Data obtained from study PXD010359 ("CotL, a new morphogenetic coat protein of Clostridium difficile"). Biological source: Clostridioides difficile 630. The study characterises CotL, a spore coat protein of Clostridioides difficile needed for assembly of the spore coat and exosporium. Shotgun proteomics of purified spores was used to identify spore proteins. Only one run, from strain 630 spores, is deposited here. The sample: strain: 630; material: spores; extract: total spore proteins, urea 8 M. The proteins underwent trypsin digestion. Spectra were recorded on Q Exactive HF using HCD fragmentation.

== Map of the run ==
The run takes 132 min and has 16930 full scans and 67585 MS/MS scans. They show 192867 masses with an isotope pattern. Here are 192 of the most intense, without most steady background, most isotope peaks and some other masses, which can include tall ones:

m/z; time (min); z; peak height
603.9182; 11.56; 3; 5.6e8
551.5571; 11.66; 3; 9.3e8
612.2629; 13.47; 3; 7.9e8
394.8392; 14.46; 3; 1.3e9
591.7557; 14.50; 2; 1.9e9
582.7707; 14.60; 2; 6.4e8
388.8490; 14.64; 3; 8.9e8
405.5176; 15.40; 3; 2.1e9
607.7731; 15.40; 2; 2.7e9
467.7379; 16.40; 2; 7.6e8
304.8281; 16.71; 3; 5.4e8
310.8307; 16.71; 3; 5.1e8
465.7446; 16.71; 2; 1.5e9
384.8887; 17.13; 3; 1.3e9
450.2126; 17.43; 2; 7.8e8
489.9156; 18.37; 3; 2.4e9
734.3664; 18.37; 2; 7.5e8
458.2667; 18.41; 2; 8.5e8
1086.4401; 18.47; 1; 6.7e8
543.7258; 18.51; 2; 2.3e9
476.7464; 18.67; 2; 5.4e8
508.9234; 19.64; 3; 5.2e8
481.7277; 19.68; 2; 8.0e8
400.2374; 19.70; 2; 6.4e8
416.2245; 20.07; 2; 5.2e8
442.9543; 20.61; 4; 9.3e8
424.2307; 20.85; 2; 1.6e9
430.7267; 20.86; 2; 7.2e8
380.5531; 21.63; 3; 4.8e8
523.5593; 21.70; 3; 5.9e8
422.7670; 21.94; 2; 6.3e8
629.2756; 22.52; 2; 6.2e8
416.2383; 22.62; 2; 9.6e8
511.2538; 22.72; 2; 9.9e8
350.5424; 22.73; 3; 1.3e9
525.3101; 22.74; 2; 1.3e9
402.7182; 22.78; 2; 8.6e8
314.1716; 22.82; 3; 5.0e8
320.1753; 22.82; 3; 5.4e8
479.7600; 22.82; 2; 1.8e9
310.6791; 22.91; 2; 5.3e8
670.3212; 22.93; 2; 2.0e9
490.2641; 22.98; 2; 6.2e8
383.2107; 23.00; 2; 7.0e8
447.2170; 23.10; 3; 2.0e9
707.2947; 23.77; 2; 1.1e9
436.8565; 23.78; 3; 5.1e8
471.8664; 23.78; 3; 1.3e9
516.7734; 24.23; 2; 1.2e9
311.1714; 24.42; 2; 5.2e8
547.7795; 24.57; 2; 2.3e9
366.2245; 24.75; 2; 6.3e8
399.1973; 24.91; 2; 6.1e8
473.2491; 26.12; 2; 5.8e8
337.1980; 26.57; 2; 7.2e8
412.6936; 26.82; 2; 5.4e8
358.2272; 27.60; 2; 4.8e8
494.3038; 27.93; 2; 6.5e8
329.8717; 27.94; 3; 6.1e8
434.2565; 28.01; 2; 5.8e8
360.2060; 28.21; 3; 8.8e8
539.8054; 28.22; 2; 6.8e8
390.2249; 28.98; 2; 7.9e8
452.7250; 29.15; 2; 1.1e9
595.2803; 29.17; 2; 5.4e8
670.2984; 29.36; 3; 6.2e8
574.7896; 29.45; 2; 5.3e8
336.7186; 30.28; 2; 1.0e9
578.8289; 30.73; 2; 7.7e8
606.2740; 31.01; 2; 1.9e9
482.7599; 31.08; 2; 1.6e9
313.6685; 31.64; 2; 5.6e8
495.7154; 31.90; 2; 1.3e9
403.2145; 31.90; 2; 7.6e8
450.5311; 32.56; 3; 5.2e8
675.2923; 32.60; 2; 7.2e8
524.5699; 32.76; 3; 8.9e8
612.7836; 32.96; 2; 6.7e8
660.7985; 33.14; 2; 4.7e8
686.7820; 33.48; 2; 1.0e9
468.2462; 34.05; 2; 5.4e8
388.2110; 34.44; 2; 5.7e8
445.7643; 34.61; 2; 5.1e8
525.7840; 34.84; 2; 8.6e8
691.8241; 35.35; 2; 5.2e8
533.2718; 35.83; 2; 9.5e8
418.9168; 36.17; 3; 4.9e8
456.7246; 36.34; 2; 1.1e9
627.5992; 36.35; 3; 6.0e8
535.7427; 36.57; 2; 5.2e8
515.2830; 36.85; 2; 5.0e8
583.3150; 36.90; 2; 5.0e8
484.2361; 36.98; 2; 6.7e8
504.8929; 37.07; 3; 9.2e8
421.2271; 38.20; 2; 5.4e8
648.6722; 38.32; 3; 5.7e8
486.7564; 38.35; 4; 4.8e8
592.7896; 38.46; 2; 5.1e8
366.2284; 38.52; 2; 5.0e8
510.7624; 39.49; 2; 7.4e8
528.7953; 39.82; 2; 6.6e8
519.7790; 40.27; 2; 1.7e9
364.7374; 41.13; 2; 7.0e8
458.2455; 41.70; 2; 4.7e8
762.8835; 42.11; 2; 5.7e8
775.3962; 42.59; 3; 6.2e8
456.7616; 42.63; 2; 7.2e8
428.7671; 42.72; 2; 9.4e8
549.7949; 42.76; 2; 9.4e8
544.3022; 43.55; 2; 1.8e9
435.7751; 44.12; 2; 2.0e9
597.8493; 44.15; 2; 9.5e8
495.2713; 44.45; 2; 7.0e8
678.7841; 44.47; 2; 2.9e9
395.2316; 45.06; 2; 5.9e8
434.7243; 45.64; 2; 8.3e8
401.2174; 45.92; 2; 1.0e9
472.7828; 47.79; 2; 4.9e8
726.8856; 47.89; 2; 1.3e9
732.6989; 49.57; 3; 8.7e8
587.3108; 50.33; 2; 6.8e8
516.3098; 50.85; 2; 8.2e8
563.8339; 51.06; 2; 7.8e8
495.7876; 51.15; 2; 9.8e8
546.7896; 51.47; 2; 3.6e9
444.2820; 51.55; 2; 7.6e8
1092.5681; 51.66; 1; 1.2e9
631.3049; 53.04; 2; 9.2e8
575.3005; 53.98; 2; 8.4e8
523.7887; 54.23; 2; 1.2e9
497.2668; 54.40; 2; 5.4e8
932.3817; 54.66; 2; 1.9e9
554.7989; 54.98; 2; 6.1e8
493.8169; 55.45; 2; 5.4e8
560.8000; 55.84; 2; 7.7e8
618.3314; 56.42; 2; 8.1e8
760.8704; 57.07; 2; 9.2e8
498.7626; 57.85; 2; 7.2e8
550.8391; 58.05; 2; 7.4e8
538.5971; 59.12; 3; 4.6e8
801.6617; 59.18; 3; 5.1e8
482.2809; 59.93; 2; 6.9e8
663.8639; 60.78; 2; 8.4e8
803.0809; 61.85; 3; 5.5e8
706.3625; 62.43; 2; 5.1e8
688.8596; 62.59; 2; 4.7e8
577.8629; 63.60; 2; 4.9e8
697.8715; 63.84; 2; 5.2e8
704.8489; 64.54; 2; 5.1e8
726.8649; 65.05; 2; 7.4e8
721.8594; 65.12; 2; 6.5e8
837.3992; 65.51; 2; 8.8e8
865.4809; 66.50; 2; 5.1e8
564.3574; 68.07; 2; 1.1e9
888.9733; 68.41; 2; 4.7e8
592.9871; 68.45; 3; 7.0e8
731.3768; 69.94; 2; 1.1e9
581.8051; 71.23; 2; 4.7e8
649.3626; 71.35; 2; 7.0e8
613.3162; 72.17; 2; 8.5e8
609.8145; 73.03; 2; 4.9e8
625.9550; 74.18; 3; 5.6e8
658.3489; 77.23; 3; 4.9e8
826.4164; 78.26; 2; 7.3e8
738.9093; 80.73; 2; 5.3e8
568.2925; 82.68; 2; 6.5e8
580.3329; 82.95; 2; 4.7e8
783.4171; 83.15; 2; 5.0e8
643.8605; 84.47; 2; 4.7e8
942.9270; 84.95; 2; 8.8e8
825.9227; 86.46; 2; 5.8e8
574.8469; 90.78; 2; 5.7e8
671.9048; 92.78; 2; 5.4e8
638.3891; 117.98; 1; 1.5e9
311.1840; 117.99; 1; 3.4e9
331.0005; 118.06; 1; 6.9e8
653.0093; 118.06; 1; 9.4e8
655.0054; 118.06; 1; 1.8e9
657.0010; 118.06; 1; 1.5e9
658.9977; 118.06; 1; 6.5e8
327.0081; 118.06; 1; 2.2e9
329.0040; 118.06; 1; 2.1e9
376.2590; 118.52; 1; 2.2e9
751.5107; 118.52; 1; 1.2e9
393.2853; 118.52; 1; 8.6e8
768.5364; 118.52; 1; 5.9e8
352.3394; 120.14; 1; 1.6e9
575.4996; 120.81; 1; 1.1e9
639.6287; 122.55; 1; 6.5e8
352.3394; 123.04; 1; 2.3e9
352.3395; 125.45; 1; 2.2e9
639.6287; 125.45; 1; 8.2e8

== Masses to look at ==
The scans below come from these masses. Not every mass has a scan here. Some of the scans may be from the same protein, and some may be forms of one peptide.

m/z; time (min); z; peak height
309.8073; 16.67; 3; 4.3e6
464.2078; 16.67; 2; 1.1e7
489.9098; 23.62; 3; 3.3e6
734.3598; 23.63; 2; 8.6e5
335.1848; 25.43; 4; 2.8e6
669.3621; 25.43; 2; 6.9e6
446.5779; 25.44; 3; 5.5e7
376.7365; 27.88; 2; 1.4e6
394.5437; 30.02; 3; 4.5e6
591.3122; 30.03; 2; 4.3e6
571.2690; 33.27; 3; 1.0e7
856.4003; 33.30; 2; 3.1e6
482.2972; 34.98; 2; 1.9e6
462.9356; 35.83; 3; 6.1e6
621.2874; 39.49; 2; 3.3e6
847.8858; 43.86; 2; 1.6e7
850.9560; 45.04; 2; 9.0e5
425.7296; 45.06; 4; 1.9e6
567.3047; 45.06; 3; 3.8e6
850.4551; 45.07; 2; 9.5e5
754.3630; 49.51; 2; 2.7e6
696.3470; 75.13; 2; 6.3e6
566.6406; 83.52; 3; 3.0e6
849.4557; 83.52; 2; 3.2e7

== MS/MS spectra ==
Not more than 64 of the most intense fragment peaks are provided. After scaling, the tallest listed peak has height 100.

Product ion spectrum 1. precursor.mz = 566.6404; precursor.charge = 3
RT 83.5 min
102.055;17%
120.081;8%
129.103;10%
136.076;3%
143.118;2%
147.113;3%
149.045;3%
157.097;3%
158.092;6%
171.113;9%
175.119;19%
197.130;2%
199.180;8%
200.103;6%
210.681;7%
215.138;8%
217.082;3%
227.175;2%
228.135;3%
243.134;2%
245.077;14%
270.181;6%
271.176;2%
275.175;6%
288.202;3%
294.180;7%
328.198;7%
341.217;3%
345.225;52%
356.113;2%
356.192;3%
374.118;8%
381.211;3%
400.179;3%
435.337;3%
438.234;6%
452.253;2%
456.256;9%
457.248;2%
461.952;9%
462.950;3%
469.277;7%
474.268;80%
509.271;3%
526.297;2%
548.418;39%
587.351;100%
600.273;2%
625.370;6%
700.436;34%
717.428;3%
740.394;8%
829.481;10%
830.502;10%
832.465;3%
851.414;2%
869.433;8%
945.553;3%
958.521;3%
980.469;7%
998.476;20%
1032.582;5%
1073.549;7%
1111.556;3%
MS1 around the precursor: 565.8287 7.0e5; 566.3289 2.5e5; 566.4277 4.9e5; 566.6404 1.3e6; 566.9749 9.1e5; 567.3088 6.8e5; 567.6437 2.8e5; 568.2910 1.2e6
Match: IGVAQGVDEEIIEGLR
Posterior probability: 0.99
Source protein: a variant or close relative of Rubrerythrin (CD630_15240, Q18C45)
Marked peaks:
102.055;17% "imm(E)"
120.081;8% "?"
129.103;10% "int GV-CO"
136.076;3% "?"
143.118;2% "a2+"
147.113;3% "?"
149.045;3% "?"
157.097;3% "int GV"
158.092;6% "y1-NH3+"
171.113;9% "b2+"
175.119;19% "y1+"
197.130;2% "?"
199.180;8% "int II-CO"
200.103;6% "int AQ"
210.681;7% "?"
215.138;8% "int EI-CO"
217.082;3% "int DE-CO"
227.175;2% "int II"
228.135;3% "int GVA"
243.134;2% "int EI"
245.077;14% "int DE"
270.181;6% "b3+"
271.176;2% "y2-NH3+"
275.175;6% "?"
288.202;3% "y2+"
294.180;7% "y5++"
328.198;7% "y3-NH3+"
341.217;3% "b4+"
345.225;52% "y3+"
356.113;2% "?"
356.192;3% "int GVAQ"
374.118;8% "int DEE"
381.211;3% "?"
400.179;3% "?"
435.337;3% "?"
438.234;6% "?"
452.253;2% "b5-NH3+"
456.256;9% "y4-H2O+"
457.248;2% "?"
461.952;9% "?"
462.950;3% "?"
469.277;7% "b5+"
474.268;80% "y4+"
509.271;3% "b6-NH3+"
526.297;2% "b6+"
548.418;39% "?"
587.351;100% "y5+"
600.273;2% "?"
625.370;6% "b7+"
700.436;34% "y6+"
717.428;3% "?"
740.394;8% "b8+"
829.481;10% "y7+"
830.502;10% "?"
832.465;3% "?"
851.414;2% "?"
869.433;8% "b9+"
945.553;3% "?"
958.521;3% "y8+"
980.469;7% "b10-H2O+"
998.476;20% "b10+"
1032.582;5% "?"
1073.549;7% "y9+"
1111.556;3% "b11+"

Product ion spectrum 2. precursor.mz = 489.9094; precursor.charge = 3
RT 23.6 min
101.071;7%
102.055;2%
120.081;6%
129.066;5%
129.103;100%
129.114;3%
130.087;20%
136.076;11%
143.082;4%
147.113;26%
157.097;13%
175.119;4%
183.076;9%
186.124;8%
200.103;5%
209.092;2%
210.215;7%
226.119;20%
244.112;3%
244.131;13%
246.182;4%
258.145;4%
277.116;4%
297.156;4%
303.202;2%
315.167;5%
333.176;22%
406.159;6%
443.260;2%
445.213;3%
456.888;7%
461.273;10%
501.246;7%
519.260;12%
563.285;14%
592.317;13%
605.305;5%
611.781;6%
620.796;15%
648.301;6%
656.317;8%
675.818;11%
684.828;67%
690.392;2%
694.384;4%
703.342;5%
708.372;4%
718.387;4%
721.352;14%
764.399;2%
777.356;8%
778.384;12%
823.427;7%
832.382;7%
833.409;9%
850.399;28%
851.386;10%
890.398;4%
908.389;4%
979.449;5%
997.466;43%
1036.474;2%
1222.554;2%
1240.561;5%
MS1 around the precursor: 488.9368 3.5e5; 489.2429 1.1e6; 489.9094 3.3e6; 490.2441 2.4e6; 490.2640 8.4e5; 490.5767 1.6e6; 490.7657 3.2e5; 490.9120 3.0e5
Match: VGADKFEEMKGEK
Posterior probability: 0.99
Source protein: a variant or close relative of Rubrerythrin (CD630_15240, Q18C45)
Marked peaks:
101.071;7% "int GA-CO"
102.055;2% "imm(E)"
120.081;6% "imm(F)"
129.066;5% "int GA"
129.103;100% "a2+"
129.114;3% "?"
130.087;20% "y1-NH3+"
136.076;11% "?"
143.082;4% "?"
147.113;26% "y1+"
157.097;13% "b2+"
175.119;4% "?"
183.076;9% "?"
186.124;8% "int KG"
200.103;5% "?"
209.092;2% "?"
210.215;7% "?"
226.119;20% "?"
244.112;3% "?"
244.131;13% "int DK"
246.182;4% "?"
258.145;4% "y2-H2O+"
277.116;4% "?"
297.156;4% "?"
303.202;2% "?"
315.167;5% "y3-H2O+"
333.176;22% "y3+"
406.159;6% "int FEE"
443.260;2% "y4-H2O+"
445.213;3% "?"
456.888;7% "y12+++"
461.273;10% "y4+"
501.246;7% "?"
519.260;12% "?"
563.285;14% "y9++"
592.317;13% "y5+"
605.305;5% "?"
611.781;6% "?"
620.796;15% "y10++"
648.301;6% "?"
656.317;8% "y11++"
675.818;11% "y12-H2O++"
684.828;67% "y12++"
690.392;2% "?"
694.384;4% "?"
703.342;5% "y6-H2O+"
708.372;4% "?"
718.387;4% "?"
721.352;14% "y6+"
764.399;2% "?"
777.356;8% "?"
778.384;12% "?"
823.427;7% "?"
832.382;7% "y7-H2O+"
833.409;9% "?"
850.399;28% "y7+"
851.386;10% "?"
890.398;4% "?"
908.389;4% "?"
979.449;5% "y8-H2O+"
997.466;43% "y8+"
1036.474;2% "?"
1222.554;2% "?"
1240.561;5% "?"

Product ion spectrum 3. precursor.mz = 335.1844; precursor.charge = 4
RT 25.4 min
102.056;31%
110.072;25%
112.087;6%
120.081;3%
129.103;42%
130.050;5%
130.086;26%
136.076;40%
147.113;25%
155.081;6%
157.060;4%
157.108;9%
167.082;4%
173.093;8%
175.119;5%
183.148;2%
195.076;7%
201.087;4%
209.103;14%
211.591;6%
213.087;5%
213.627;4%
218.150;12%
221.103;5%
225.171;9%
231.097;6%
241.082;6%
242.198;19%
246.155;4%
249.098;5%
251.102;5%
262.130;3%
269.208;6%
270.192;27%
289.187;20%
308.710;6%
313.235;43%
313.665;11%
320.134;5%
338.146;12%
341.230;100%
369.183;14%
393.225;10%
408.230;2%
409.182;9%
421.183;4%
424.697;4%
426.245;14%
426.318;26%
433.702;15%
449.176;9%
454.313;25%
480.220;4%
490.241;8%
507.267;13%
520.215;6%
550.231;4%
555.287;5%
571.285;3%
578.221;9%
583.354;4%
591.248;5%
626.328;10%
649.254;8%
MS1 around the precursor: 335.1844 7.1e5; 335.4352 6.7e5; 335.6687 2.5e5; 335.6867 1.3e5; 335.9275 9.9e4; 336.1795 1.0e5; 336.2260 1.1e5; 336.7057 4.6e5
Match: RIALEEAEHAAK
Posterior probability: 0.99
Source protein: a variant or close relative of Rubrerythrin (CD630_15240, Q18C45)
Marked peaks:
102.056;31% "imm(E)"
110.072;25% "imm(H)"
112.087;6% "imm(R-NH3)"
120.081;3% "?"
129.103;42% "y1-H2O+"
130.050;5% "?"
130.086;26% "y1-NH3+"
136.076;40% "?"
147.113;25% "y1+"
155.081;6% "?"
157.060;4% "?"
157.108;9% "?"
167.082;4% "?"
173.093;8% "int EA-CO"
175.119;5% "?"
183.148;2% "?"
195.076;7% "?"
201.087;4% "int EA"
209.103;14% "int HA"
211.591;6% "?"
213.087;5% "?"
213.627;4% "y4++"
218.150;12% "y2+"
221.103;5% "?"
225.171;9% "?"
231.097;6% "?"
241.082;6% "?"
242.198;19% "a2+"
246.155;4% "?"
249.098;5% "?"
251.102;5% "?"
262.130;3% "?"
269.208;6% "?"
270.192;27% "b2+"
289.187;20% "y3+"
308.710;6% "?"
313.235;43% "a3+"
313.665;11% "y6++"
320.134;5% "int AEH-H2O"
338.146;12% "int AEH"
341.230;100% "b3+"
369.183;14% "y7-H2O++"
393.225;10% "?"
408.230;2% "?"
409.182;9% "int AEHA"
421.183;4% "?"
424.697;4% "?"
426.245;14% "y4+"
426.318;26% "a4+"
433.702;15% "y8-H2O++"
449.176;9% "?"
454.313;25% "b4+"
480.220;4% "?"
490.241;8% "y9-H2O++"
507.267;13% "?"
520.215;6% "?"
550.231;4% "?"
555.287;5% "y5+"
571.285;3% "?"
578.221;9% "?"
583.354;4% "b5+"
591.248;5% "?"
626.328;10% "y6+"
649.254;8% "?"

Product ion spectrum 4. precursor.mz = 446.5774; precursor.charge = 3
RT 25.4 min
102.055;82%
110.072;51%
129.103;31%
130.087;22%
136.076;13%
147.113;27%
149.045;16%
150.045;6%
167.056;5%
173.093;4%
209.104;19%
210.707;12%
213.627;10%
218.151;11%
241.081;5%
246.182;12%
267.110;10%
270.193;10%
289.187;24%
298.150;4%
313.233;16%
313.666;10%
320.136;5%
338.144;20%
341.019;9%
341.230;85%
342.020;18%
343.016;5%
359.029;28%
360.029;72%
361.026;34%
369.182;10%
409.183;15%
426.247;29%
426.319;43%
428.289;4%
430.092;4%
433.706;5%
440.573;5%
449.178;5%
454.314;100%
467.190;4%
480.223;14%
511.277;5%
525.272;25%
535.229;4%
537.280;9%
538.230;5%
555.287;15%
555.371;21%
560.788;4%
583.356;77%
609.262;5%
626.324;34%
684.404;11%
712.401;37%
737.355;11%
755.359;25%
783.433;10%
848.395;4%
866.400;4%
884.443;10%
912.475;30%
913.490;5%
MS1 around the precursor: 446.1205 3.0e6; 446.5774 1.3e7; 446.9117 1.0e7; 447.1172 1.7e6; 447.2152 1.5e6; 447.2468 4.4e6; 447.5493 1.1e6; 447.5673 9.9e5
The same neutral mass as scan 3, at another charge and at about the same time. The peaks in common include that scan's y1+, y2+, y3+, y4+, y4++, y5+, y6+ and y6++.
Match: RIALEEAEHAAK
Posterior probability: 0.99
Source protein: a variant or close relative of Rubrerythrin (CD630_15240, Q18C45)
Marked peaks:
102.055;82% "imm(E)"
110.072;51% "imm(H)"
129.103;31% "y1-H2O+"
130.087;22% "y1-NH3+"
136.076;13% "?"
147.113;27% "y1+"
149.045;16% "?"
150.045;6% "?"
167.056;5% "?"
173.093;4% "?"
209.104;19% "int HA"
210.707;12% "?"
213.627;10% "y4++"
218.151;11% "y2+"
241.081;5% "?"
246.182;12% "?"
267.110;10% "int EH"
270.193;10% "b2+"
289.187;24% "y3+"
298.150;4% "?"
313.233;16% "a3+"
313.666;10% "y6++"
320.136;5% "int AEH-H2O"
338.144;20% "int AEH"
341.019;9% "?"
341.230;85% "b3+"
342.020;18% "?"
343.016;5% "?"
359.029;28% "?"
360.029;72% "?"
361.026;34% "?"
369.182;10% "y7-H2O++"
409.183;15% "int AEHA"
426.247;29% "y4+"
426.319;43% "a4+"
428.289;4% "?"
430.092;4% "?"
433.706;5% "y8-H2O++"
440.573;5% "precursor-H2O+++"
449.178;5% "?"
454.314;100% "b4+"
467.190;4% "int EAEH"
480.223;14% "?"
511.277;5% "?"
525.272;25% "b9++"
535.229;4% "?"
537.280;9% "y5-H2O+"
538.230;5% "?"
555.287;15% "y5+"
555.371;21% "?"
560.788;4% "b10++"
583.356;77% "b5+"
609.262;5% "?"
626.324;34% "y6+"
684.404;11% "a6+"
712.401;37% "b6+"
737.355;11% "y7-H2O+"
755.359;25% "y7+"
783.433;10% "b7+"
848.395;4% "?"
866.400;4% "y8-H2O+"
884.443;10% "?"
912.475;30% "b8+"
913.490;5% "?"

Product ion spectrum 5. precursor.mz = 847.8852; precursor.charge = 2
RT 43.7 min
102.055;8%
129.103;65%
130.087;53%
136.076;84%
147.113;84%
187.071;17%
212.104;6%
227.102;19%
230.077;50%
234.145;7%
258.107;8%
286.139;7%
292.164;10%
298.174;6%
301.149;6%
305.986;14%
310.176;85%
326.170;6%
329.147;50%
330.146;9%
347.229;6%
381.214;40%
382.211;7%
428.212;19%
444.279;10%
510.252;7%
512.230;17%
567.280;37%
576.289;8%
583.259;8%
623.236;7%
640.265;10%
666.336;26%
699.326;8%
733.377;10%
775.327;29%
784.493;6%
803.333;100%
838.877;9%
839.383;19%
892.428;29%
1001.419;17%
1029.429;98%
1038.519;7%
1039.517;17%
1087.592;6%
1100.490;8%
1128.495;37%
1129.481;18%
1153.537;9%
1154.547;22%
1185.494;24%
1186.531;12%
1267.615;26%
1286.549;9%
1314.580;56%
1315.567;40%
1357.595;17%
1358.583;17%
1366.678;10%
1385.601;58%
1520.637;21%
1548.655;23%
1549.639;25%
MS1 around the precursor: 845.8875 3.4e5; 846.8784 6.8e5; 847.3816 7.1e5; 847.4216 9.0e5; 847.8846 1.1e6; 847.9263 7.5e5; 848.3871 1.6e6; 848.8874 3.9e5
Match: (-17.03)-QADREGYPEVGEAYK
Posterior probability: 0.99
Source protein: a variant or close relative of Rubrerythrin (CD630_15240, Q18C45)
Marked peaks:
102.055;8% "imm(E)"
129.103;65% "y1-H2O+"
130.087;53% "y1-NH3+"
136.076;84% "imm(Y)"
147.113;84% "y1+"
187.071;17% "int AD"
212.104;6% "?"
227.102;19% "int PE"
230.077;50% "?"
234.145;7% "?"
258.107;8% "int GEA"
286.139;7% "int EVG"
292.164;10% "y2-H2O+"
298.174;6% "?"
301.149;6% "?"
305.986;14% "?"
310.176;85% "y2+"
326.170;6% "int PEV"
329.147;50% "?"
330.146;9% "?"
347.229;6% "?"
381.214;40% "y3+"
382.211;7% "?"
428.212;19% "?"
444.279;10% "?"
510.252;7% "y4+"
512.230;17% "?"
567.280;37% "y5+"
576.289;8% "?"
583.259;8% "b5+"
623.236;7% "b6-NH3+"
640.265;10% "b6+"
666.336;26% "y6+"
699.326;8% "y12++"
733.377;10% "?"
775.327;29% "?"
784.493;6% "?"
803.333;100% "b7+"
838.877;9% "precursor-H2O++"
839.383;19% "precursor-NH3++"
892.428;29% "y8+"
1001.419;17% "?"
1029.429;98% "b9+"
1038.519;7% "?"
1039.517;17% "?"
1087.592;6% "?"
1100.490;8% "?"
1128.495;37% "b10+"
1129.481;18% "?"
1153.537;9% "?"
1154.547;22% "?"
1185.494;24% "b11+"
1186.531;12% "?"
1267.615;26% "?"
1286.549;9% "?"
1314.580;56% "b12+"
1315.567;40% "?"
1357.595;17% "a13+"
1358.583;17% "?"
1366.678;10% "?"
1385.601;58% "b13+"
1520.637;21% "?"
1548.655;23% "b14+"
1549.639;25% "?"

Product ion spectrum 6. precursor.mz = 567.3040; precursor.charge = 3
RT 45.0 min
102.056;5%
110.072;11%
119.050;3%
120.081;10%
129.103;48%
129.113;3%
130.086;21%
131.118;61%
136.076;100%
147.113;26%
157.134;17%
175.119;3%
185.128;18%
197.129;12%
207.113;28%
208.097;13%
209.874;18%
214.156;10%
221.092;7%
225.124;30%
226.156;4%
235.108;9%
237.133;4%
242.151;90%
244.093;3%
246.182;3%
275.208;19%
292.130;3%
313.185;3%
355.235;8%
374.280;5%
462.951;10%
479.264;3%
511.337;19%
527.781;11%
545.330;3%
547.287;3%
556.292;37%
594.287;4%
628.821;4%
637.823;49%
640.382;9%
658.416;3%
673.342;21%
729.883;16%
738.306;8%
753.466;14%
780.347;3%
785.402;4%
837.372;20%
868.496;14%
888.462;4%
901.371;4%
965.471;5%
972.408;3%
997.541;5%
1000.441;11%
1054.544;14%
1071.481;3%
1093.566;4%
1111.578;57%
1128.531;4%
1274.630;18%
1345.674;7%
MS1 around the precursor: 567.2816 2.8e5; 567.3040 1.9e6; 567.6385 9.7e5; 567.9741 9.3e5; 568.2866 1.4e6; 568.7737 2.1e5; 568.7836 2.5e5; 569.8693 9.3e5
Match: LQIAYGGEDLEHVKK
Posterior probability: 0.99
Source protein: Membrane protein (CD630_13770, Q18BP9)
Marked peaks:
102.056;5% "imm(E)"
110.072;11% "imm(H)"
119.050;3% "?"
120.081;10% "?"
129.103;48% "y1-H2O+"
129.113;3% "?"
130.086;21% "y1-NH3+"
131.118;61% "?"
136.076;100% "imm(Y)"
147.113;26% "y1+"
157.134;17% "int IA-CO"
175.119;3% "?"
185.128;18% "int IA"
197.129;12% "?"
207.113;28% "int AY-CO"
208.097;13% "?"
209.874;18% "?"
214.156;10% "a2+"
221.092;7% "int YG"
225.124;30% "b2-NH3+"
226.156;4% "?"
235.108;9% "int AY"
237.133;4% "int HV"
242.151;90% "b2+"
244.093;3% "int GGE"
246.182;3% "?"
275.208;19% "y2+"
292.130;3% "int AYG"
313.185;3% "?"
355.235;8% "b3+"
374.280;5% "y3+"
462.951;10% "?"
479.264;3% "int LEHV"
511.337;19% "y4+"
527.781;11% "y9++"
545.330;3% "?"
547.287;3% "y10-H2O++"
556.292;37% "y10++"
594.287;4% "?"
628.821;4% "y11-H2O++"
637.823;49% "y11++"
640.382;9% "y5+"
658.416;3% "?"
673.342;21% "y12++"
729.883;16% "y13++"
738.306;8% "?"
753.466;14% "y6+"
780.347;3% "?"
785.402;4% "y14-NH3++"
837.372;20% "?"
868.496;14% "y7+"
888.462;4% "?"
901.371;4% "?"
965.471;5% "?"
972.408;3% "?"
997.541;5% "y8+"
1000.441;11% "?"
1054.544;14% "y9+"
1071.481;3% "?"
1093.566;4% "y10-H2O+"
1111.578;57% "y10+"
1128.531;4% "?"
1274.630;18% "y11+"
1345.674;7% "y12+"

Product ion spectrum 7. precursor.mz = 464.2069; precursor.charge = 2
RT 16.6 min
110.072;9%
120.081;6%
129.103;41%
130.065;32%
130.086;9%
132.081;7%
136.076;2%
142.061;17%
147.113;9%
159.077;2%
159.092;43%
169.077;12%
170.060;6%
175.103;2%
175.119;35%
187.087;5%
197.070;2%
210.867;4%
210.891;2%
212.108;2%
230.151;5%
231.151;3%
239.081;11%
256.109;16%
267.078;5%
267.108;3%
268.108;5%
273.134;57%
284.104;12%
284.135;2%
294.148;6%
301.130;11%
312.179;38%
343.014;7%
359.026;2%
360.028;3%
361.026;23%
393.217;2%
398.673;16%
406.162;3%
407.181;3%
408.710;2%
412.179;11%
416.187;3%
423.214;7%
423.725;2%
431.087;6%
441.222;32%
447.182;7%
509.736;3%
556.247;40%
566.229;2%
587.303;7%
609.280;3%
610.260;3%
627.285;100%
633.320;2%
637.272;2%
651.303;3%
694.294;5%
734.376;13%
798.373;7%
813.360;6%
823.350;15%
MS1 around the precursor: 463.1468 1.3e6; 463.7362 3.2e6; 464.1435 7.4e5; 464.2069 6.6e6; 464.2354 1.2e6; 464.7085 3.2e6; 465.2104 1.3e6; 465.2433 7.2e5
Match: NWADEHR
Posterior probability: 0.99
Source protein: a variant or close relative of Rubrerythrin (CD630_15240, Q18C45)
Marked peaks:
110.072;9% "imm(H)"
120.081;6% "?"
129.103;41% "?"
130.065;32% "?"
130.086;9% "?"
132.081;7% "?"
136.076;2% "?"
142.061;17% "?"
147.113;9% "?"
159.077;2% "?"
159.092;43% "imm(W)"
169.077;12% "?"
170.060;6% "?"
175.103;2% "?"
175.119;35% "y1+"
187.087;5% "?"
197.070;2% "?"
210.867;4% "?"
210.891;2% "?"
212.108;2% "?"
230.151;5% "?"
231.151;3% "?"
239.081;11% "?"
256.109;16% "?"
267.078;5% "?"
267.108;3% "int EH"
268.108;5% "?"
273.134;57% "a2+"
284.104;12% "b2-NH3+"
284.135;2% "?"
294.148;6% "?"
301.130;11% "b2+"
312.179;38% "y2+"
343.014;7% "?"
359.026;2% "?"
360.028;3% "?"
361.026;23% "?"
393.217;2% "?"
398.673;16% "y6-NH3++"
406.162;3% "?"
407.181;3% "y6++"
408.710;2% "?"
412.179;11% "?"
416.187;3% "?"
423.214;7% "y3-H2O+"
423.725;2% "?"
431.087;6% "?"
441.222;32% "y3+"
447.182;7% "?"
509.736;3% "?"
556.247;40% "y4+"
566.229;2% "?"
587.303;7% "?"
609.280;3% "y5-H2O+"
610.260;3% "y5-NH3+"
627.285;100% "y5+"
633.320;2% "?"
637.272;2% "?"
651.303;3% "?"
694.294;5% "?"
734.376;13% "?"
798.373;7% "?"
813.360;6% "y6+"
823.350;15% "?"

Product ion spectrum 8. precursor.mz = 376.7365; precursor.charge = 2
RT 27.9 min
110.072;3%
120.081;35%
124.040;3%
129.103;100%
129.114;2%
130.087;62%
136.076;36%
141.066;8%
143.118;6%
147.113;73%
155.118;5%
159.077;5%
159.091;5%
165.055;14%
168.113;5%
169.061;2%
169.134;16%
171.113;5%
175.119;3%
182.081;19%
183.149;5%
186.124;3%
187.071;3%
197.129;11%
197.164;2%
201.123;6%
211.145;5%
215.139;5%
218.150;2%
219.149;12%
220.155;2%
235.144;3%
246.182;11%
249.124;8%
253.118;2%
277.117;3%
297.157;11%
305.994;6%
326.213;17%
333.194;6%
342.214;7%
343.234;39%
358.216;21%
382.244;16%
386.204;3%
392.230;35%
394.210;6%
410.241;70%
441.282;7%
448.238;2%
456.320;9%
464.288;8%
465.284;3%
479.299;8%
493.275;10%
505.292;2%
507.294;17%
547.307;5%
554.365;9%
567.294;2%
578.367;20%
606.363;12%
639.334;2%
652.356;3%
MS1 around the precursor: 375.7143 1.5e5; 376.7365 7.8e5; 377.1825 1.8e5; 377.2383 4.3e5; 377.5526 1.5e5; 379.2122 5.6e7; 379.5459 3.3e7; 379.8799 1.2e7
Match: (-17.03)-QGKLPVK
Posterior probability: 0.99
Source protein: Membrane protein (CD630_13770, Q18BP9)
Marked peaks:
110.072;3% "?"
120.081;35% "?"
124.040;3% "?"
129.103;100% "y1-H2O+"
129.114;2% "?"
130.087;62% "y1-NH3+"
136.076;36% "?"
141.066;8% "a2+"
143.118;6% "?"
147.113;73% "y1+"
155.118;5% "?"
159.077;5% "?"
159.091;5% "?"
165.055;14% "?"
168.113;5% "?"
169.061;2% "b2+"
169.134;16% "int PV-CO"
171.113;5% "?"
175.119;3% "?"
182.081;19% "?"
183.149;5% "int LP-CO"
186.124;3% "int GK"
187.071;3% "?"
197.129;11% "int PV"
197.164;2% "?"
201.123;6% "?"
211.145;5% "int LP"
215.139;5% "?"
218.150;2% "?"
219.149;12% "?"
220.155;2% "?"
235.144;3% "?"
246.182;11% "y2+"
249.124;8% "?"
253.118;2% "?"
277.117;3% "?"
297.157;11% "b3+"
305.994;6% "?"
326.213;17% "?"
333.194;6% "?"
342.214;7% "?"
343.234;39% "y3+"
358.216;21% "?"
382.244;16% "a4+"
386.204;3% "?"
392.230;35% "b4-H2O+"
394.210;6% "?"
410.241;70% "b4+"
441.282;7% "?"
448.238;2% "?"
456.320;9% "y4+"
464.288;8% "?"
465.284;3% "?"
479.299;8% "a5+"
493.275;10% "?"
505.292;2% "?"
507.294;17% "b5+"
547.307;5% "?"
554.365;9% "?"
567.294;2% "?"
578.367;20% "a6+"
606.363;12% "b6+"
639.334;2% "?"
652.356;3% "?"

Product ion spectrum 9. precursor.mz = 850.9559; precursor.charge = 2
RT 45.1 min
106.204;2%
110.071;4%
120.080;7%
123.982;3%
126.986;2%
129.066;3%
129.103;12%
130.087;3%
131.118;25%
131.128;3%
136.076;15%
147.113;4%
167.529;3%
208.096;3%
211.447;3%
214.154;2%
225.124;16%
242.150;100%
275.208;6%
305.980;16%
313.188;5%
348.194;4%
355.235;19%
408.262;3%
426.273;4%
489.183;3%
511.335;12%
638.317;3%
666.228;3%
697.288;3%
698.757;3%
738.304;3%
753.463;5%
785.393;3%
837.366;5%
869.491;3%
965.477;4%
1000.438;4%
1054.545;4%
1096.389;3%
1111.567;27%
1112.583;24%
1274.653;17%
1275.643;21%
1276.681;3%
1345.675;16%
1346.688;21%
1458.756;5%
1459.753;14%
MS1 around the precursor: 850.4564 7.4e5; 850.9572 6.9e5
Match: LQIAYGGEDLEHVKK selected as M+1
Posterior probability: 0.99
Source protein: Membrane protein (CD630_13770, Q18BP9)
Marked peaks:
106.204;2% "?"
110.071;4% "imm(H)"
120.080;7% "?"
123.982;3% "?"
126.986;2% "?"
129.066;3% "?"
129.103;12% "y1-H2O+"
130.087;3% "y1-NH3+"
131.118;25% "?"
131.128;3% "?"
136.076;15% "imm(Y)"
147.113;4% "y1+"
167.529;3% "?"
208.096;3% "?"
211.447;3% "?"
214.154;2% "a2+"
225.124;16% "b2-NH3+"
242.150;100% "b2+"
275.208;6% "y2+"
305.980;16% "?"
313.188;5% "int QIA"
348.194;4% "int IAY"
355.235;19% "b3+"
408.262;3% "b4-H2O+"
426.273;4% "b4+"
489.183;3% "?"
511.335;12% "y4+"
638.317;3% "?"
666.228;3% "?"
697.288;3% "?"
698.757;3% "?"
738.304;3% "?"
753.463;5% "y6+"
785.393;3% "y14-NH3++"
837.366;5% "?"
869.491;3% "?"
965.477;4% "?"
1000.438;4% "?"
1054.545;4% "y9+"
1096.389;3% "?"
1111.567;27% "y10+"
1112.583;24% "?"
1274.653;17% "?"
1275.643;21% "?"
1276.681;3% "?"
1345.675;16% "y12+"
1346.688;21% "y12+ isotope"
1458.756;5% "y13+"
1459.753;14% "y13+ isotope"

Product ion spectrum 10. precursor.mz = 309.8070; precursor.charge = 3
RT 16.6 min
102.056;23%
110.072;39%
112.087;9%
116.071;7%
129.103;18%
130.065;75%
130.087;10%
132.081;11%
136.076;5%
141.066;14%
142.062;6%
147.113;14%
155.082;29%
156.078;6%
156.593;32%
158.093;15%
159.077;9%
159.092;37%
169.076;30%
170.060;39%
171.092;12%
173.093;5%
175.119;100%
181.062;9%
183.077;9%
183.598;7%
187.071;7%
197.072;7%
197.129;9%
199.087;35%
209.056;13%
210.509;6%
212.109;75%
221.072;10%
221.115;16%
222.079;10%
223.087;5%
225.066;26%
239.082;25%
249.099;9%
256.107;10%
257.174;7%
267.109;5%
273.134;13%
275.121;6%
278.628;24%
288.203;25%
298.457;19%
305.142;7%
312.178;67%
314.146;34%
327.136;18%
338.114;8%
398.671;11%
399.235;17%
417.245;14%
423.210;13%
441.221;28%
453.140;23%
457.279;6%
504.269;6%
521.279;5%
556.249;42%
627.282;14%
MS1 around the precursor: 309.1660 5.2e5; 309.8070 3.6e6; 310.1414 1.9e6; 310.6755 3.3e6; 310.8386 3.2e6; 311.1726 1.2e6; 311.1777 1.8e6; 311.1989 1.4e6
Same neutral mass as scan 7, in a different charge state and at about the same time. Shared peaks include that scan's y1+, y2+, y3+, y4+ and y5+.
Match: NWADEHR
Posterior probability: 0.99
Source protein: a variant or close relative of Rubrerythrin (CD630_15240, Q18C45)
Marked peaks:
102.056;23% "imm(E)"
110.072;39% "imm(H)"
112.087;9% "imm(R-NH3)"
116.071;7% "?"
129.103;18% "?"
130.065;75% "?"
130.087;10% "?"
132.081;11% "?"
136.076;5% "?"
141.066;14% "?"
142.062;6% "?"
147.113;14% "?"
155.082;29% "?"
156.078;6% "?"
156.593;32% "y2++"
158.093;15% "y1-NH3+"
159.077;9% "int AD-CO"
159.092;37% "imm(W)"
169.076;30% "?"
170.060;39% "?"
171.092;12% "?"
173.093;5% "?"
175.119;100% "y1+"
181.062;9% "?"
183.077;9% "?"
183.598;7% "?"
187.071;7% "int AD"
197.072;7% "?"
197.129;9% "?"
199.087;35% "?"
209.056;13% "?"
210.509;6% "?"
212.109;75% "y3-H2O++"
221.072;10% "?"
221.115;16% "y3++"
222.079;10% "?"
223.087;5% "?"
225.066;26% "?"
239.082;25% "?"
249.099;9% "int EH-H2O"
256.107;10% "?"
257.174;7% "?"
267.109;5% "int EH"
273.134;13% "a2+"
275.121;6% "?"
278.628;24% "y4++"
288.203;25% "?"
298.457;19% "?"
305.142;7% "y5-H2O++"
312.178;67% "y2+"
314.146;34% "y5++"
327.136;18% "?"
338.114;8% "?"
398.671;11% "y6-NH3++"
399.235;17% "?"
417.245;14% "?"
423.210;13% "y3-H2O+"
441.221;28% "y3+"
453.140;23% "?"
457.279;6% "?"
504.269;6% "?"
521.279;5% "?"
556.249;42% "y4+"
627.282;14% "y5+"

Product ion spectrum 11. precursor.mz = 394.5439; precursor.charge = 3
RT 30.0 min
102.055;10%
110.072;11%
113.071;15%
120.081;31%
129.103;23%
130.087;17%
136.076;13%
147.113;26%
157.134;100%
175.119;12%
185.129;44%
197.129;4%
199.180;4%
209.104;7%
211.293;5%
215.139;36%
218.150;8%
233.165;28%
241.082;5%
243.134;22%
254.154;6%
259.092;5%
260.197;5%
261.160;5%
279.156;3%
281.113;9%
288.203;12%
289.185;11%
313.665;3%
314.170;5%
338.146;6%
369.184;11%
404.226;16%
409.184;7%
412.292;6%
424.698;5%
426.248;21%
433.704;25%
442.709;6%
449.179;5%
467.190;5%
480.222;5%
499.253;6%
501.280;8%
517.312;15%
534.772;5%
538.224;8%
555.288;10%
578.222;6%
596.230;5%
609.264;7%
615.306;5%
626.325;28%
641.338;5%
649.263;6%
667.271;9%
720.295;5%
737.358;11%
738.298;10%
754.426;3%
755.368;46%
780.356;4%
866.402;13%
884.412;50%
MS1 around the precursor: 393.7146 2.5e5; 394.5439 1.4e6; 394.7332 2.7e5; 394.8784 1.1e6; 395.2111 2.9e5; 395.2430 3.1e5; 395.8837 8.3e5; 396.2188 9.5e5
Against scan 3, this peptide measures about 156.10 Da lighter. The peaks in common include scan 3's y1+, y2+, y3+, y4+, y5+, y6+ and y6++. Moved by the same mass: that scan's b3+ to 185.13 (b2+ here).
Match: IALEEAEHAAK
Posterior probability: 0.99
Source protein: a variant or close relative of Rubrerythrin (CD630_15240, Q18C45)
Marked peaks:
102.055;10% "imm(E)"
110.072;11% "imm(H)"
113.071;15% "?"
120.081;31% "?"
129.103;23% "y1-H2O+"
130.087;17% "y1-NH3+"
136.076;13% "?"
147.113;26% "y1+"
157.134;100% "a2+"
175.119;12% "?"
185.129;44% "b2+"
197.129;4% "?"
199.180;4% "?"
209.104;7% "int HA"
211.293;5% "?"
215.139;36% "int LE-CO"
218.150;8% "y2+"
233.165;28% "?"
241.082;5% "int EE-H2O"
243.134;22% "int LE"
254.154;6% "?"
259.092;5% "int EE"
260.197;5% "?"
261.160;5% "?"
279.156;3% "?"
281.113;9% "?"
288.203;12% "?"
289.185;11% "y3+"
313.665;3% "y6++"
314.170;5% "int ALE"
338.146;6% "int AEH"
369.184;11% "y7-H2O++"
404.226;16% "?"
409.184;7% "int AEHA"
412.292;6% "?"
424.698;5% "?"
426.248;21% "y4+"
433.704;25% "y8-H2O++"
442.709;6% "y8++"
449.179;5% "?"
467.190;5% "int EAEH"
480.222;5% "?"
499.253;6% "y9++"
501.280;8% "?"
517.312;15% "?"
534.772;5% "y10++"
538.224;8% "?"
555.288;10% "y5+"
578.222;6% "?"
596.230;5% "?"
609.264;7% "?"
615.306;5% "?"
626.325;28% "y6+"
641.338;5% "?"
649.263;6% "?"
667.271;9% "?"
720.295;5% "?"
737.358;11% "y7-H2O+"
738.298;10% "?"
754.426;3% "?"
755.368;46% "y7+"
780.356;4% "?"
866.402;13% "y8-H2O+"
884.412;50% "y8+"

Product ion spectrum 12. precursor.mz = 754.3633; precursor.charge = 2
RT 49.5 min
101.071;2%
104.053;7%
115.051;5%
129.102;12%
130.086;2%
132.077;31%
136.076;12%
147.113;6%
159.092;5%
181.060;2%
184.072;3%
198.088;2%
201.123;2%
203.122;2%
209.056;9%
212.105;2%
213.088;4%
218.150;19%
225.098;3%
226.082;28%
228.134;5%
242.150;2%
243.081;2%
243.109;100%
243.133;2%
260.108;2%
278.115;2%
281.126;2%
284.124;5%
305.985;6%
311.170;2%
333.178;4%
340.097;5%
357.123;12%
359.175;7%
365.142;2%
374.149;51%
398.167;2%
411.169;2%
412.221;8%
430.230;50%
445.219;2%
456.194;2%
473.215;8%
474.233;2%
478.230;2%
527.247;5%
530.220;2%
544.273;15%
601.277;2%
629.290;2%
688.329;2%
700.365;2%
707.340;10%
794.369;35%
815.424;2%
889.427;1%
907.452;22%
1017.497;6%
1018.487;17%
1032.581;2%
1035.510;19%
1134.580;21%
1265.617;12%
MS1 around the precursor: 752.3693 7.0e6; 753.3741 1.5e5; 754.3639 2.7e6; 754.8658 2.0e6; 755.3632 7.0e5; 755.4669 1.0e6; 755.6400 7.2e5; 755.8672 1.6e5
Match: NQMVQISYNPDAK
Posterior probability: 0.99
Source protein: Membrane protein (CD630_13770, Q18BP9)
Marked peaks:
101.071;2% "imm(Q)"
104.053;7% "imm(M)"
115.051;5% "?"
129.102;12% "y1-H2O+"
130.086;2% "y1-NH3+"
132.077;31% "?"
136.076;12% "imm(Y)"
147.113;6% "y1+"
159.092;5% "?"
181.060;2% "?"
184.072;3% "?"
198.088;2% "?"
201.123;2% "y2-NH3+"
203.122;2% "?"
209.056;9% "?"
212.105;2% "int NP"
213.088;4% "int PD"
218.150;19% "y2+"
225.098;3% "b2-H2O+"
226.082;28% "b2-NH3+"
228.134;5% "int VQ"
242.150;2% "int QI"
243.081;2% "?"
243.109;100% "b2+"
243.133;2% "?"
260.108;2% "int QM"
278.115;2% "int YN"
281.126;2% "?"
284.124;5% "int PDA"
305.985;6% "?"
311.170;2% "?"
333.178;4% "y3+"
340.097;5% "?"
357.123;12% "b3-NH3+"
359.175;7% "int QMV"
365.142;2% "?"
374.149;51% "b3+"
398.167;2% "int NPDA"
411.169;2% "?"
412.221;8% "y4-H2O+"
430.230;50% "y4+"
445.219;2% "?"
456.194;2% "b4-NH3+"
473.215;8% "b4+"
474.233;2% "?"
478.230;2% "int ISYN"
527.247;5% "y5-NH3+"
530.220;2% "?"
544.273;15% "y5+"
601.277;2% "b5+"
629.290;2% "?"
688.329;2% "?"
700.365;2% "?"
707.340;10% "y6+"
794.369;35% "y7+"
815.424;2% "?"
889.427;1% "?"
907.452;22% "y8+"
1017.497;6% "y9-H2O+"
1018.487;17% "y9-NH3+"
1032.581;2% "?"
1035.510;19% "y9+"
1134.580;21% "y10+"
1265.617;12% "y11+"

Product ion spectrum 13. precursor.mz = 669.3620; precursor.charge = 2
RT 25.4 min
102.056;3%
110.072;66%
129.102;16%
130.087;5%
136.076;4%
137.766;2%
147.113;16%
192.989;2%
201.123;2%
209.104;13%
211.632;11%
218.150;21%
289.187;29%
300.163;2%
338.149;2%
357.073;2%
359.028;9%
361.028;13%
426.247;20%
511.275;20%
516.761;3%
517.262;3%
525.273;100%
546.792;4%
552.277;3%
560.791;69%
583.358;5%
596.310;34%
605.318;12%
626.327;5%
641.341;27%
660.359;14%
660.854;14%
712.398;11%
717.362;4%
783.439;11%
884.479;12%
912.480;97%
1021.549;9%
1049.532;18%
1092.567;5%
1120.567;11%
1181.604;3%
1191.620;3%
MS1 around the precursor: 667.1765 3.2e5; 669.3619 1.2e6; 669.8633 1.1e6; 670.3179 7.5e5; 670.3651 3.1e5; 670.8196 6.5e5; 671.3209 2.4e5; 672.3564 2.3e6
The same neutral mass as scan 4, at another charge and at about the same time. Shared peaks include scan 4's b8+, b9++, b10++, y1+, y2+, y3+, y4+ and y6+.
Match: RIALEEAEHAAK
Posterior probability: 0.99
Source protein: a variant or close relative of Rubrerythrin (CD630_15240, Q18C45)
Marked peaks:
102.056;3% "imm(E)"
110.072;66% "imm(H)"
129.102;16% "y1-H2O+"
130.087;5% "y1-NH3+"
136.076;4% "?"
137.766;2% "?"
147.113;16% "y1+"
192.989;2% "?"
201.123;2% "y2-NH3+"
209.104;13% "int HA"
211.632;11% "?"
218.150;21% "y2+"
289.187;29% "y3+"
300.163;2% "?"
338.149;2% "int AEH"
357.073;2% "?"
359.028;9% "?"
361.028;13% "?"
426.247;20% "y4+"
511.275;20% "?"
516.761;3% "b9-NH3++"
517.262;3% "b9-NH3++ isotope"
525.273;100% "b9++"
546.792;4% "?"
552.277;3% "b10-NH3++"
560.791;69% "b10++"
583.358;5% "b5+"
596.310;34% "b11++"
605.318;12% "?"
626.327;5% "y6+"
641.341;27% "?"
660.359;14% "precursor-H2O++"
660.854;14% "precursor-NH3++"
712.398;11% "b6+"
717.362;4% "?"
783.439;11% "b7+"
884.479;12% "a8+"
912.480;97% "b8+"
1021.549;9% "a9+"
1049.532;18% "b9+"
1092.567;5% "?"
1120.567;11% "b10+"
1181.604;3% "y11+"
1191.620;3% "b11+"

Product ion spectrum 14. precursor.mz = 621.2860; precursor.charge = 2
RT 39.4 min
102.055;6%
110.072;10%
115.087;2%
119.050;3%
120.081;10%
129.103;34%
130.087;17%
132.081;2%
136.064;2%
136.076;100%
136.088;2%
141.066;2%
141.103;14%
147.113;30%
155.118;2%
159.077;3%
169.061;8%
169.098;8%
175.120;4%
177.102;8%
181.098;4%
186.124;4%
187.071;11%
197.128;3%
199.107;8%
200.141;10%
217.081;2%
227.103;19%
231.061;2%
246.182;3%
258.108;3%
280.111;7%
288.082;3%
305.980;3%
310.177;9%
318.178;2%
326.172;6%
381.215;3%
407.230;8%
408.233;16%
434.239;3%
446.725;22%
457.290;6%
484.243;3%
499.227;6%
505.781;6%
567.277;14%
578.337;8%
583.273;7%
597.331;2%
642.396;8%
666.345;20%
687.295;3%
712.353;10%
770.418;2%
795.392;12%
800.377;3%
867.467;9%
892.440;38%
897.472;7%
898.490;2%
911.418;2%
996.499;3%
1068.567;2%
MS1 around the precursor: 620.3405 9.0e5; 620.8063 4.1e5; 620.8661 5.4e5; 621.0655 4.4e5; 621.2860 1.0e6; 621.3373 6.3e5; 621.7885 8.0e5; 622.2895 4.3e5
Against scan 5, this peptide measures about 453.20 Da lighter. Recurring here: that scan's y1+, y2+, y3+, y5+, y6+ and y8+. Moved by the same mass: that scan's b6+ to 187.07 (b2+ here).
Match: EGYPEVGEAYK
Posterior probability: 0.99
Source protein: a variant or close relative of Rubrerythrin (CD630_15240, Q18C45)
Marked peaks:
102.055;6% "a1+"
110.072;10% "?"
115.087;2% "?"
119.050;3% "?"
120.081;10% "?"
129.103;34% "y1-H2O+"
130.087;17% "y1-NH3+"
132.081;2% "?"
136.064;2% "?"
136.076;100% "imm(Y)"
136.088;2% "?"
141.066;2% "?"
141.103;14% "?"
147.113;30% "y1+"
155.118;2% "?"
159.077;3% "a2+"
169.061;8% "b2-H2O+"
169.098;8% "?"
175.120;4% "?"
177.102;8% "?"
181.098;4% "?"
186.124;4% "?"
187.071;11% "b2+"
197.128;3% "?"
199.107;8% "int PE-CO"
200.141;10% "?"
217.081;2% "?"
227.103;19% "int PE"
231.061;2% "?"
246.182;3% "?"
258.108;3% "int GEA"
280.111;7% "?"
288.082;3% "?"
305.980;3% "?"
310.177;9% "y2+"
318.178;2% "?"
326.172;6% "int PEV"
381.215;3% "y3+"
407.230;8% "?"
408.233;16% "?"
434.239;3% "?"
446.725;22% "y8++"
457.290;6% "?"
484.243;3% "?"
499.227;6% "?"
505.781;6% "?"
567.277;14% "y5+"
578.337;8% "?"
583.273;7% "int PEVGEA"
597.331;2% "?"
642.396;8% "?"
666.345;20% "y6+"
687.295;3% "?"
712.353;10% "?"
770.418;2% "?"
795.392;12% "y7+"
800.377;3% "?"
867.467;9% "?"
892.440;38% "y8+"
897.472;7% "?"
898.490;2% "?"
911.418;2% "?"
996.499;3% "?"
1068.567;2% "?"

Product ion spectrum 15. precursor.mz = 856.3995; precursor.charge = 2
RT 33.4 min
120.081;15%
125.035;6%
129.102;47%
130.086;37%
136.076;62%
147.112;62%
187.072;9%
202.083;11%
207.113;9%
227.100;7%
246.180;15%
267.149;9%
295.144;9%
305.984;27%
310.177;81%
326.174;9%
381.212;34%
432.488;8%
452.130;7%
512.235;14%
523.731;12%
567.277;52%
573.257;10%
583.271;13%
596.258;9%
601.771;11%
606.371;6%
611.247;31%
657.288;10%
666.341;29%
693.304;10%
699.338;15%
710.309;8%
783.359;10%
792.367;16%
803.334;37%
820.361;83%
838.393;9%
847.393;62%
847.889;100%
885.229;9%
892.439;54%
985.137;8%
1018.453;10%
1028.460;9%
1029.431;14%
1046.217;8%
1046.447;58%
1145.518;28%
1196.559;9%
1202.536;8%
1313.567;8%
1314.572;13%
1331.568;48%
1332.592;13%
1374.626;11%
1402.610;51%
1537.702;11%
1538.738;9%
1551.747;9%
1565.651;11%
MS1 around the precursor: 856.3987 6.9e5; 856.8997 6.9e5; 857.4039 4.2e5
Relative to scan 5, this peptide measures about 17.03 Da heavier. The peaks in common include that scan's y1+, y2+, y3+, y5+, y6+, y8+ and y12++. Shifted by that mass: that scan's b6+ to 657.29, b7+ to 820.36, b9+ to 1046.45, b10+ to 1145.52, b11+ to 1202.54.
Match: QADREGYPEVGEAYK
Posterior probability: 0.99
Source protein: a variant or close relative of Rubrerythrin (CD630_15240, Q18C45)
Marked peaks:
120.081;15% "?"
125.035;6% "?"
129.102;47% "y1-H2O+"
130.086;37% "y1-NH3+"
136.076;62% "imm(Y)"
147.112;62% "y1+"
187.072;9% "int AD"
202.083;11% "?"
207.113;9% "?"
227.100;7% "int PE"
246.180;15% "?"
267.149;9% "?"
295.144;9% "?"
305.984;27% "?"
310.177;81% "y2+"
326.174;9% "?"
381.212;34% "y3+"
432.488;8% "?"
452.130;7% "?"
512.235;14% "int PEVGE"
523.731;12% "b9++"
567.277;52% "y5+"
573.257;10% "b10++"
583.271;13% "int PEVGEA"
596.258;9% "?"
601.771;11% "b11++"
606.371;6% "?"
611.247;31% "?"
657.288;10% "b6+"
666.341;29% "y6+"
693.304;10% "b13-NH3++"
699.338;15% "y12++"
710.309;8% "?"
783.359;10% "b14++"
792.367;16% "y14++"
803.334;37% "b7-NH3+"
820.361;83% "b7+"
838.393;9% "?"
847.393;62% "precursor-H2O++"
847.889;100% "precursor-NH3++"
885.229;9% "?"
892.439;54% "y8+"
985.137;8% "?"
1018.453;10% "a9+"
1028.460;9% "b9-H2O+"
1029.431;14% "b9-NH3+"
1046.217;8% "?"
1046.447;58% "b9+"
1145.518;28% "b10+"
1196.559;9% "?"
1202.536;8% "b11+"
1313.567;8% "b12-H2O+"
1314.572;13% "b12-NH3+"
1331.568;48% "b12+"
1332.592;13% "?"
1374.626;11% "a13+"
1402.610;51% "b13+"
1537.702;11% "?"
1538.738;9% "?"
1551.747;9% "?"
1565.651;11% "?"

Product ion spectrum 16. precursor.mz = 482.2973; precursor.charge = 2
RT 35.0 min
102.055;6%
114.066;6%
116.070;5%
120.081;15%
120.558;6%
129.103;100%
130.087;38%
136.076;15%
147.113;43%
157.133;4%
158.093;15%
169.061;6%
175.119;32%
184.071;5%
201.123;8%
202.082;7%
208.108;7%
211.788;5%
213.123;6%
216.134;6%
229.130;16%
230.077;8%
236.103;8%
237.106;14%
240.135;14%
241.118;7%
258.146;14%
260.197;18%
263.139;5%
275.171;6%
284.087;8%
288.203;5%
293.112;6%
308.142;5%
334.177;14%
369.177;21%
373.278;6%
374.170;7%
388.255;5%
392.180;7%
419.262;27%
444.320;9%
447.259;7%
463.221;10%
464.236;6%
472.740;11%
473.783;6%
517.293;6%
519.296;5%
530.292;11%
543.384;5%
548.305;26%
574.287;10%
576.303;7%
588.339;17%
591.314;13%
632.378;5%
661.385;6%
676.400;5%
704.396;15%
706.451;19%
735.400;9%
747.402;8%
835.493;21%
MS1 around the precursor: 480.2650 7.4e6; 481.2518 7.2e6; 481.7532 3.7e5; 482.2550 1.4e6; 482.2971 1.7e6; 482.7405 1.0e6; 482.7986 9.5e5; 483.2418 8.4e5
Match: KEYVAIIK
Posterior probability: 0.99
Source protein: Membrane protein (CD630_13770, Q18BP9)
Marked peaks:
102.055;6% "imm(E)"
114.066;6% "?"
116.070;5% "?"
120.081;15% "?"
120.558;6% "?"
129.103;100% "y1-H2O+"
130.087;38% "y1-NH3+"
136.076;15% "imm(Y)"
147.113;43% "y1+"
157.133;4% "?"
158.093;15% "?"
169.061;6% "?"
175.119;32% "?"
184.071;5% "?"
201.123;8% "?"
202.082;7% "?"
208.108;7% "?"
211.788;5% "?"
213.123;6% "?"
216.134;6% "?"
229.130;16% "?"
230.077;8% "?"
236.103;8% "?"
237.106;14% "?"
240.135;14% "b2-H2O+"
241.118;7% "b2-NH3+"
258.146;14% "b2+"
260.197;18% "y2+"
263.139;5% "?"
275.171;6% "?"
284.087;8% "?"
288.203;5% "?"
293.112;6% "?"
308.142;5% "?"
334.177;14% "int YVA"
369.177;21% "?"
373.278;6% "y3+"
374.170;7% "int EYV-H2O"
388.255;5% "?"
392.180;7% "int EYV"
419.262;27% "?"
444.320;9% "y4+"
447.259;7% "int YVAI"
463.221;10% "int EYVA"
464.236;6% "?"
472.740;11% "?"
473.783;6% "precursor-NH3++"
517.293;6% "?"
519.296;5% "?"
530.292;11% "?"
543.384;5% "y5+"
548.305;26% "?"
574.287;10% "b5-NH3+"
576.303;7% "?"
588.339;17% "?"
591.314;13% "b5+"
632.378;5% "?"
661.385;6% "?"
676.400;5% "a6+"
704.396;15% "b6+"
706.451;19% "y6+"
735.400;9% "?"
747.402;8% "?"
835.493;21% "y7+"

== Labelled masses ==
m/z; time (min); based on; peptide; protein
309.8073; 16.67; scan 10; NWADEHR; a variant or close relative of Rubrerythrin (Q18C45)
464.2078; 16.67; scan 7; NWADEHR; a variant or close relative of Rubrerythrin (Q18C45)
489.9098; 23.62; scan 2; VGADKFEEMKGEK; a variant or close relative of Rubrerythrin (Q18C45)
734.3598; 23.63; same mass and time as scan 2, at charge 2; VGADKFEEMKGEK; a variant or close relative of Rubrerythrin (Q18C45)
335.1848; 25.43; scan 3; RIALEEAEHAAK; a variant or close relative of Rubrerythrin (Q18C45)
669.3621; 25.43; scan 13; RIALEEAEHAAK; a variant or close relative of Rubrerythrin (Q18C45)
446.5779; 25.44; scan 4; RIALEEAEHAAK; a variant or close relative of Rubrerythrin (Q18C45)
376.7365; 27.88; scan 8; (-17.03)-QGKLPVK; Membrane protein (Q18BP9)
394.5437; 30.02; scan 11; IALEEAEHAAK; a variant or close relative of Rubrerythrin (Q18C45)
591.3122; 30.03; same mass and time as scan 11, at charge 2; IALEEAEHAAK; a variant or close relative of Rubrerythrin (Q18C45)
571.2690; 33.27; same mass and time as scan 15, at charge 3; QADREGYPEVGEAYK; a variant or close relative of Rubrerythrin (Q18C45)
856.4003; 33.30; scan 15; QADREGYPEVGEAYK; a variant or close relative of Rubrerythrin (Q18C45)
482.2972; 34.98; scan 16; KEYVAIIK; Membrane protein (Q18BP9)
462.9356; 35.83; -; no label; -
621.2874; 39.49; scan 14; EGYPEVGEAYK; a variant or close relative of Rubrerythrin (Q18C45)
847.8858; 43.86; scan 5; (-17.03)-QADREGYPEVGEAYK; a variant or close relative of Rubrerythrin (Q18C45)
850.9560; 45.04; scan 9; LQIAYGGEDLEHVKK selected as M+1; Membrane protein (Q18BP9)
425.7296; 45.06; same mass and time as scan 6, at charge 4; LQIAYGGEDLEHVKK; Membrane protein (Q18BP9)
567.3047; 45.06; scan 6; LQIAYGGEDLEHVKK; Membrane protein (Q18BP9)
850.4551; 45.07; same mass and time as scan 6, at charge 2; LQIAYGGEDLEHVKK; Membrane protein (Q18BP9)
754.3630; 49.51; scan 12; NQMVQISYNPDAK; Membrane protein (Q18BP9)
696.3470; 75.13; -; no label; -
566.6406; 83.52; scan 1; IGVAQGVDEEIIEGLR; a variant or close relative of Rubrerythrin (Q18C45)
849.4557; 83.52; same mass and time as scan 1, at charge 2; IGVAQGVDEEIIEGLR; a variant or close relative of Rubrerythrin (Q18C45)

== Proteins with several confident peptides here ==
- Scans 1, 2, 3, 4, 5, 7, 10, 11, 13, 14 and 15: 7 peptides of Rubrerythrin (CD630_15240, Q18C45) or of its close relatives.
- Scans 6, 8, 9, 12 and 16: 4 peptides of Membrane protein (CD630_13770, Q18BP9). These scans cover residues 101-143 of its 151 residues.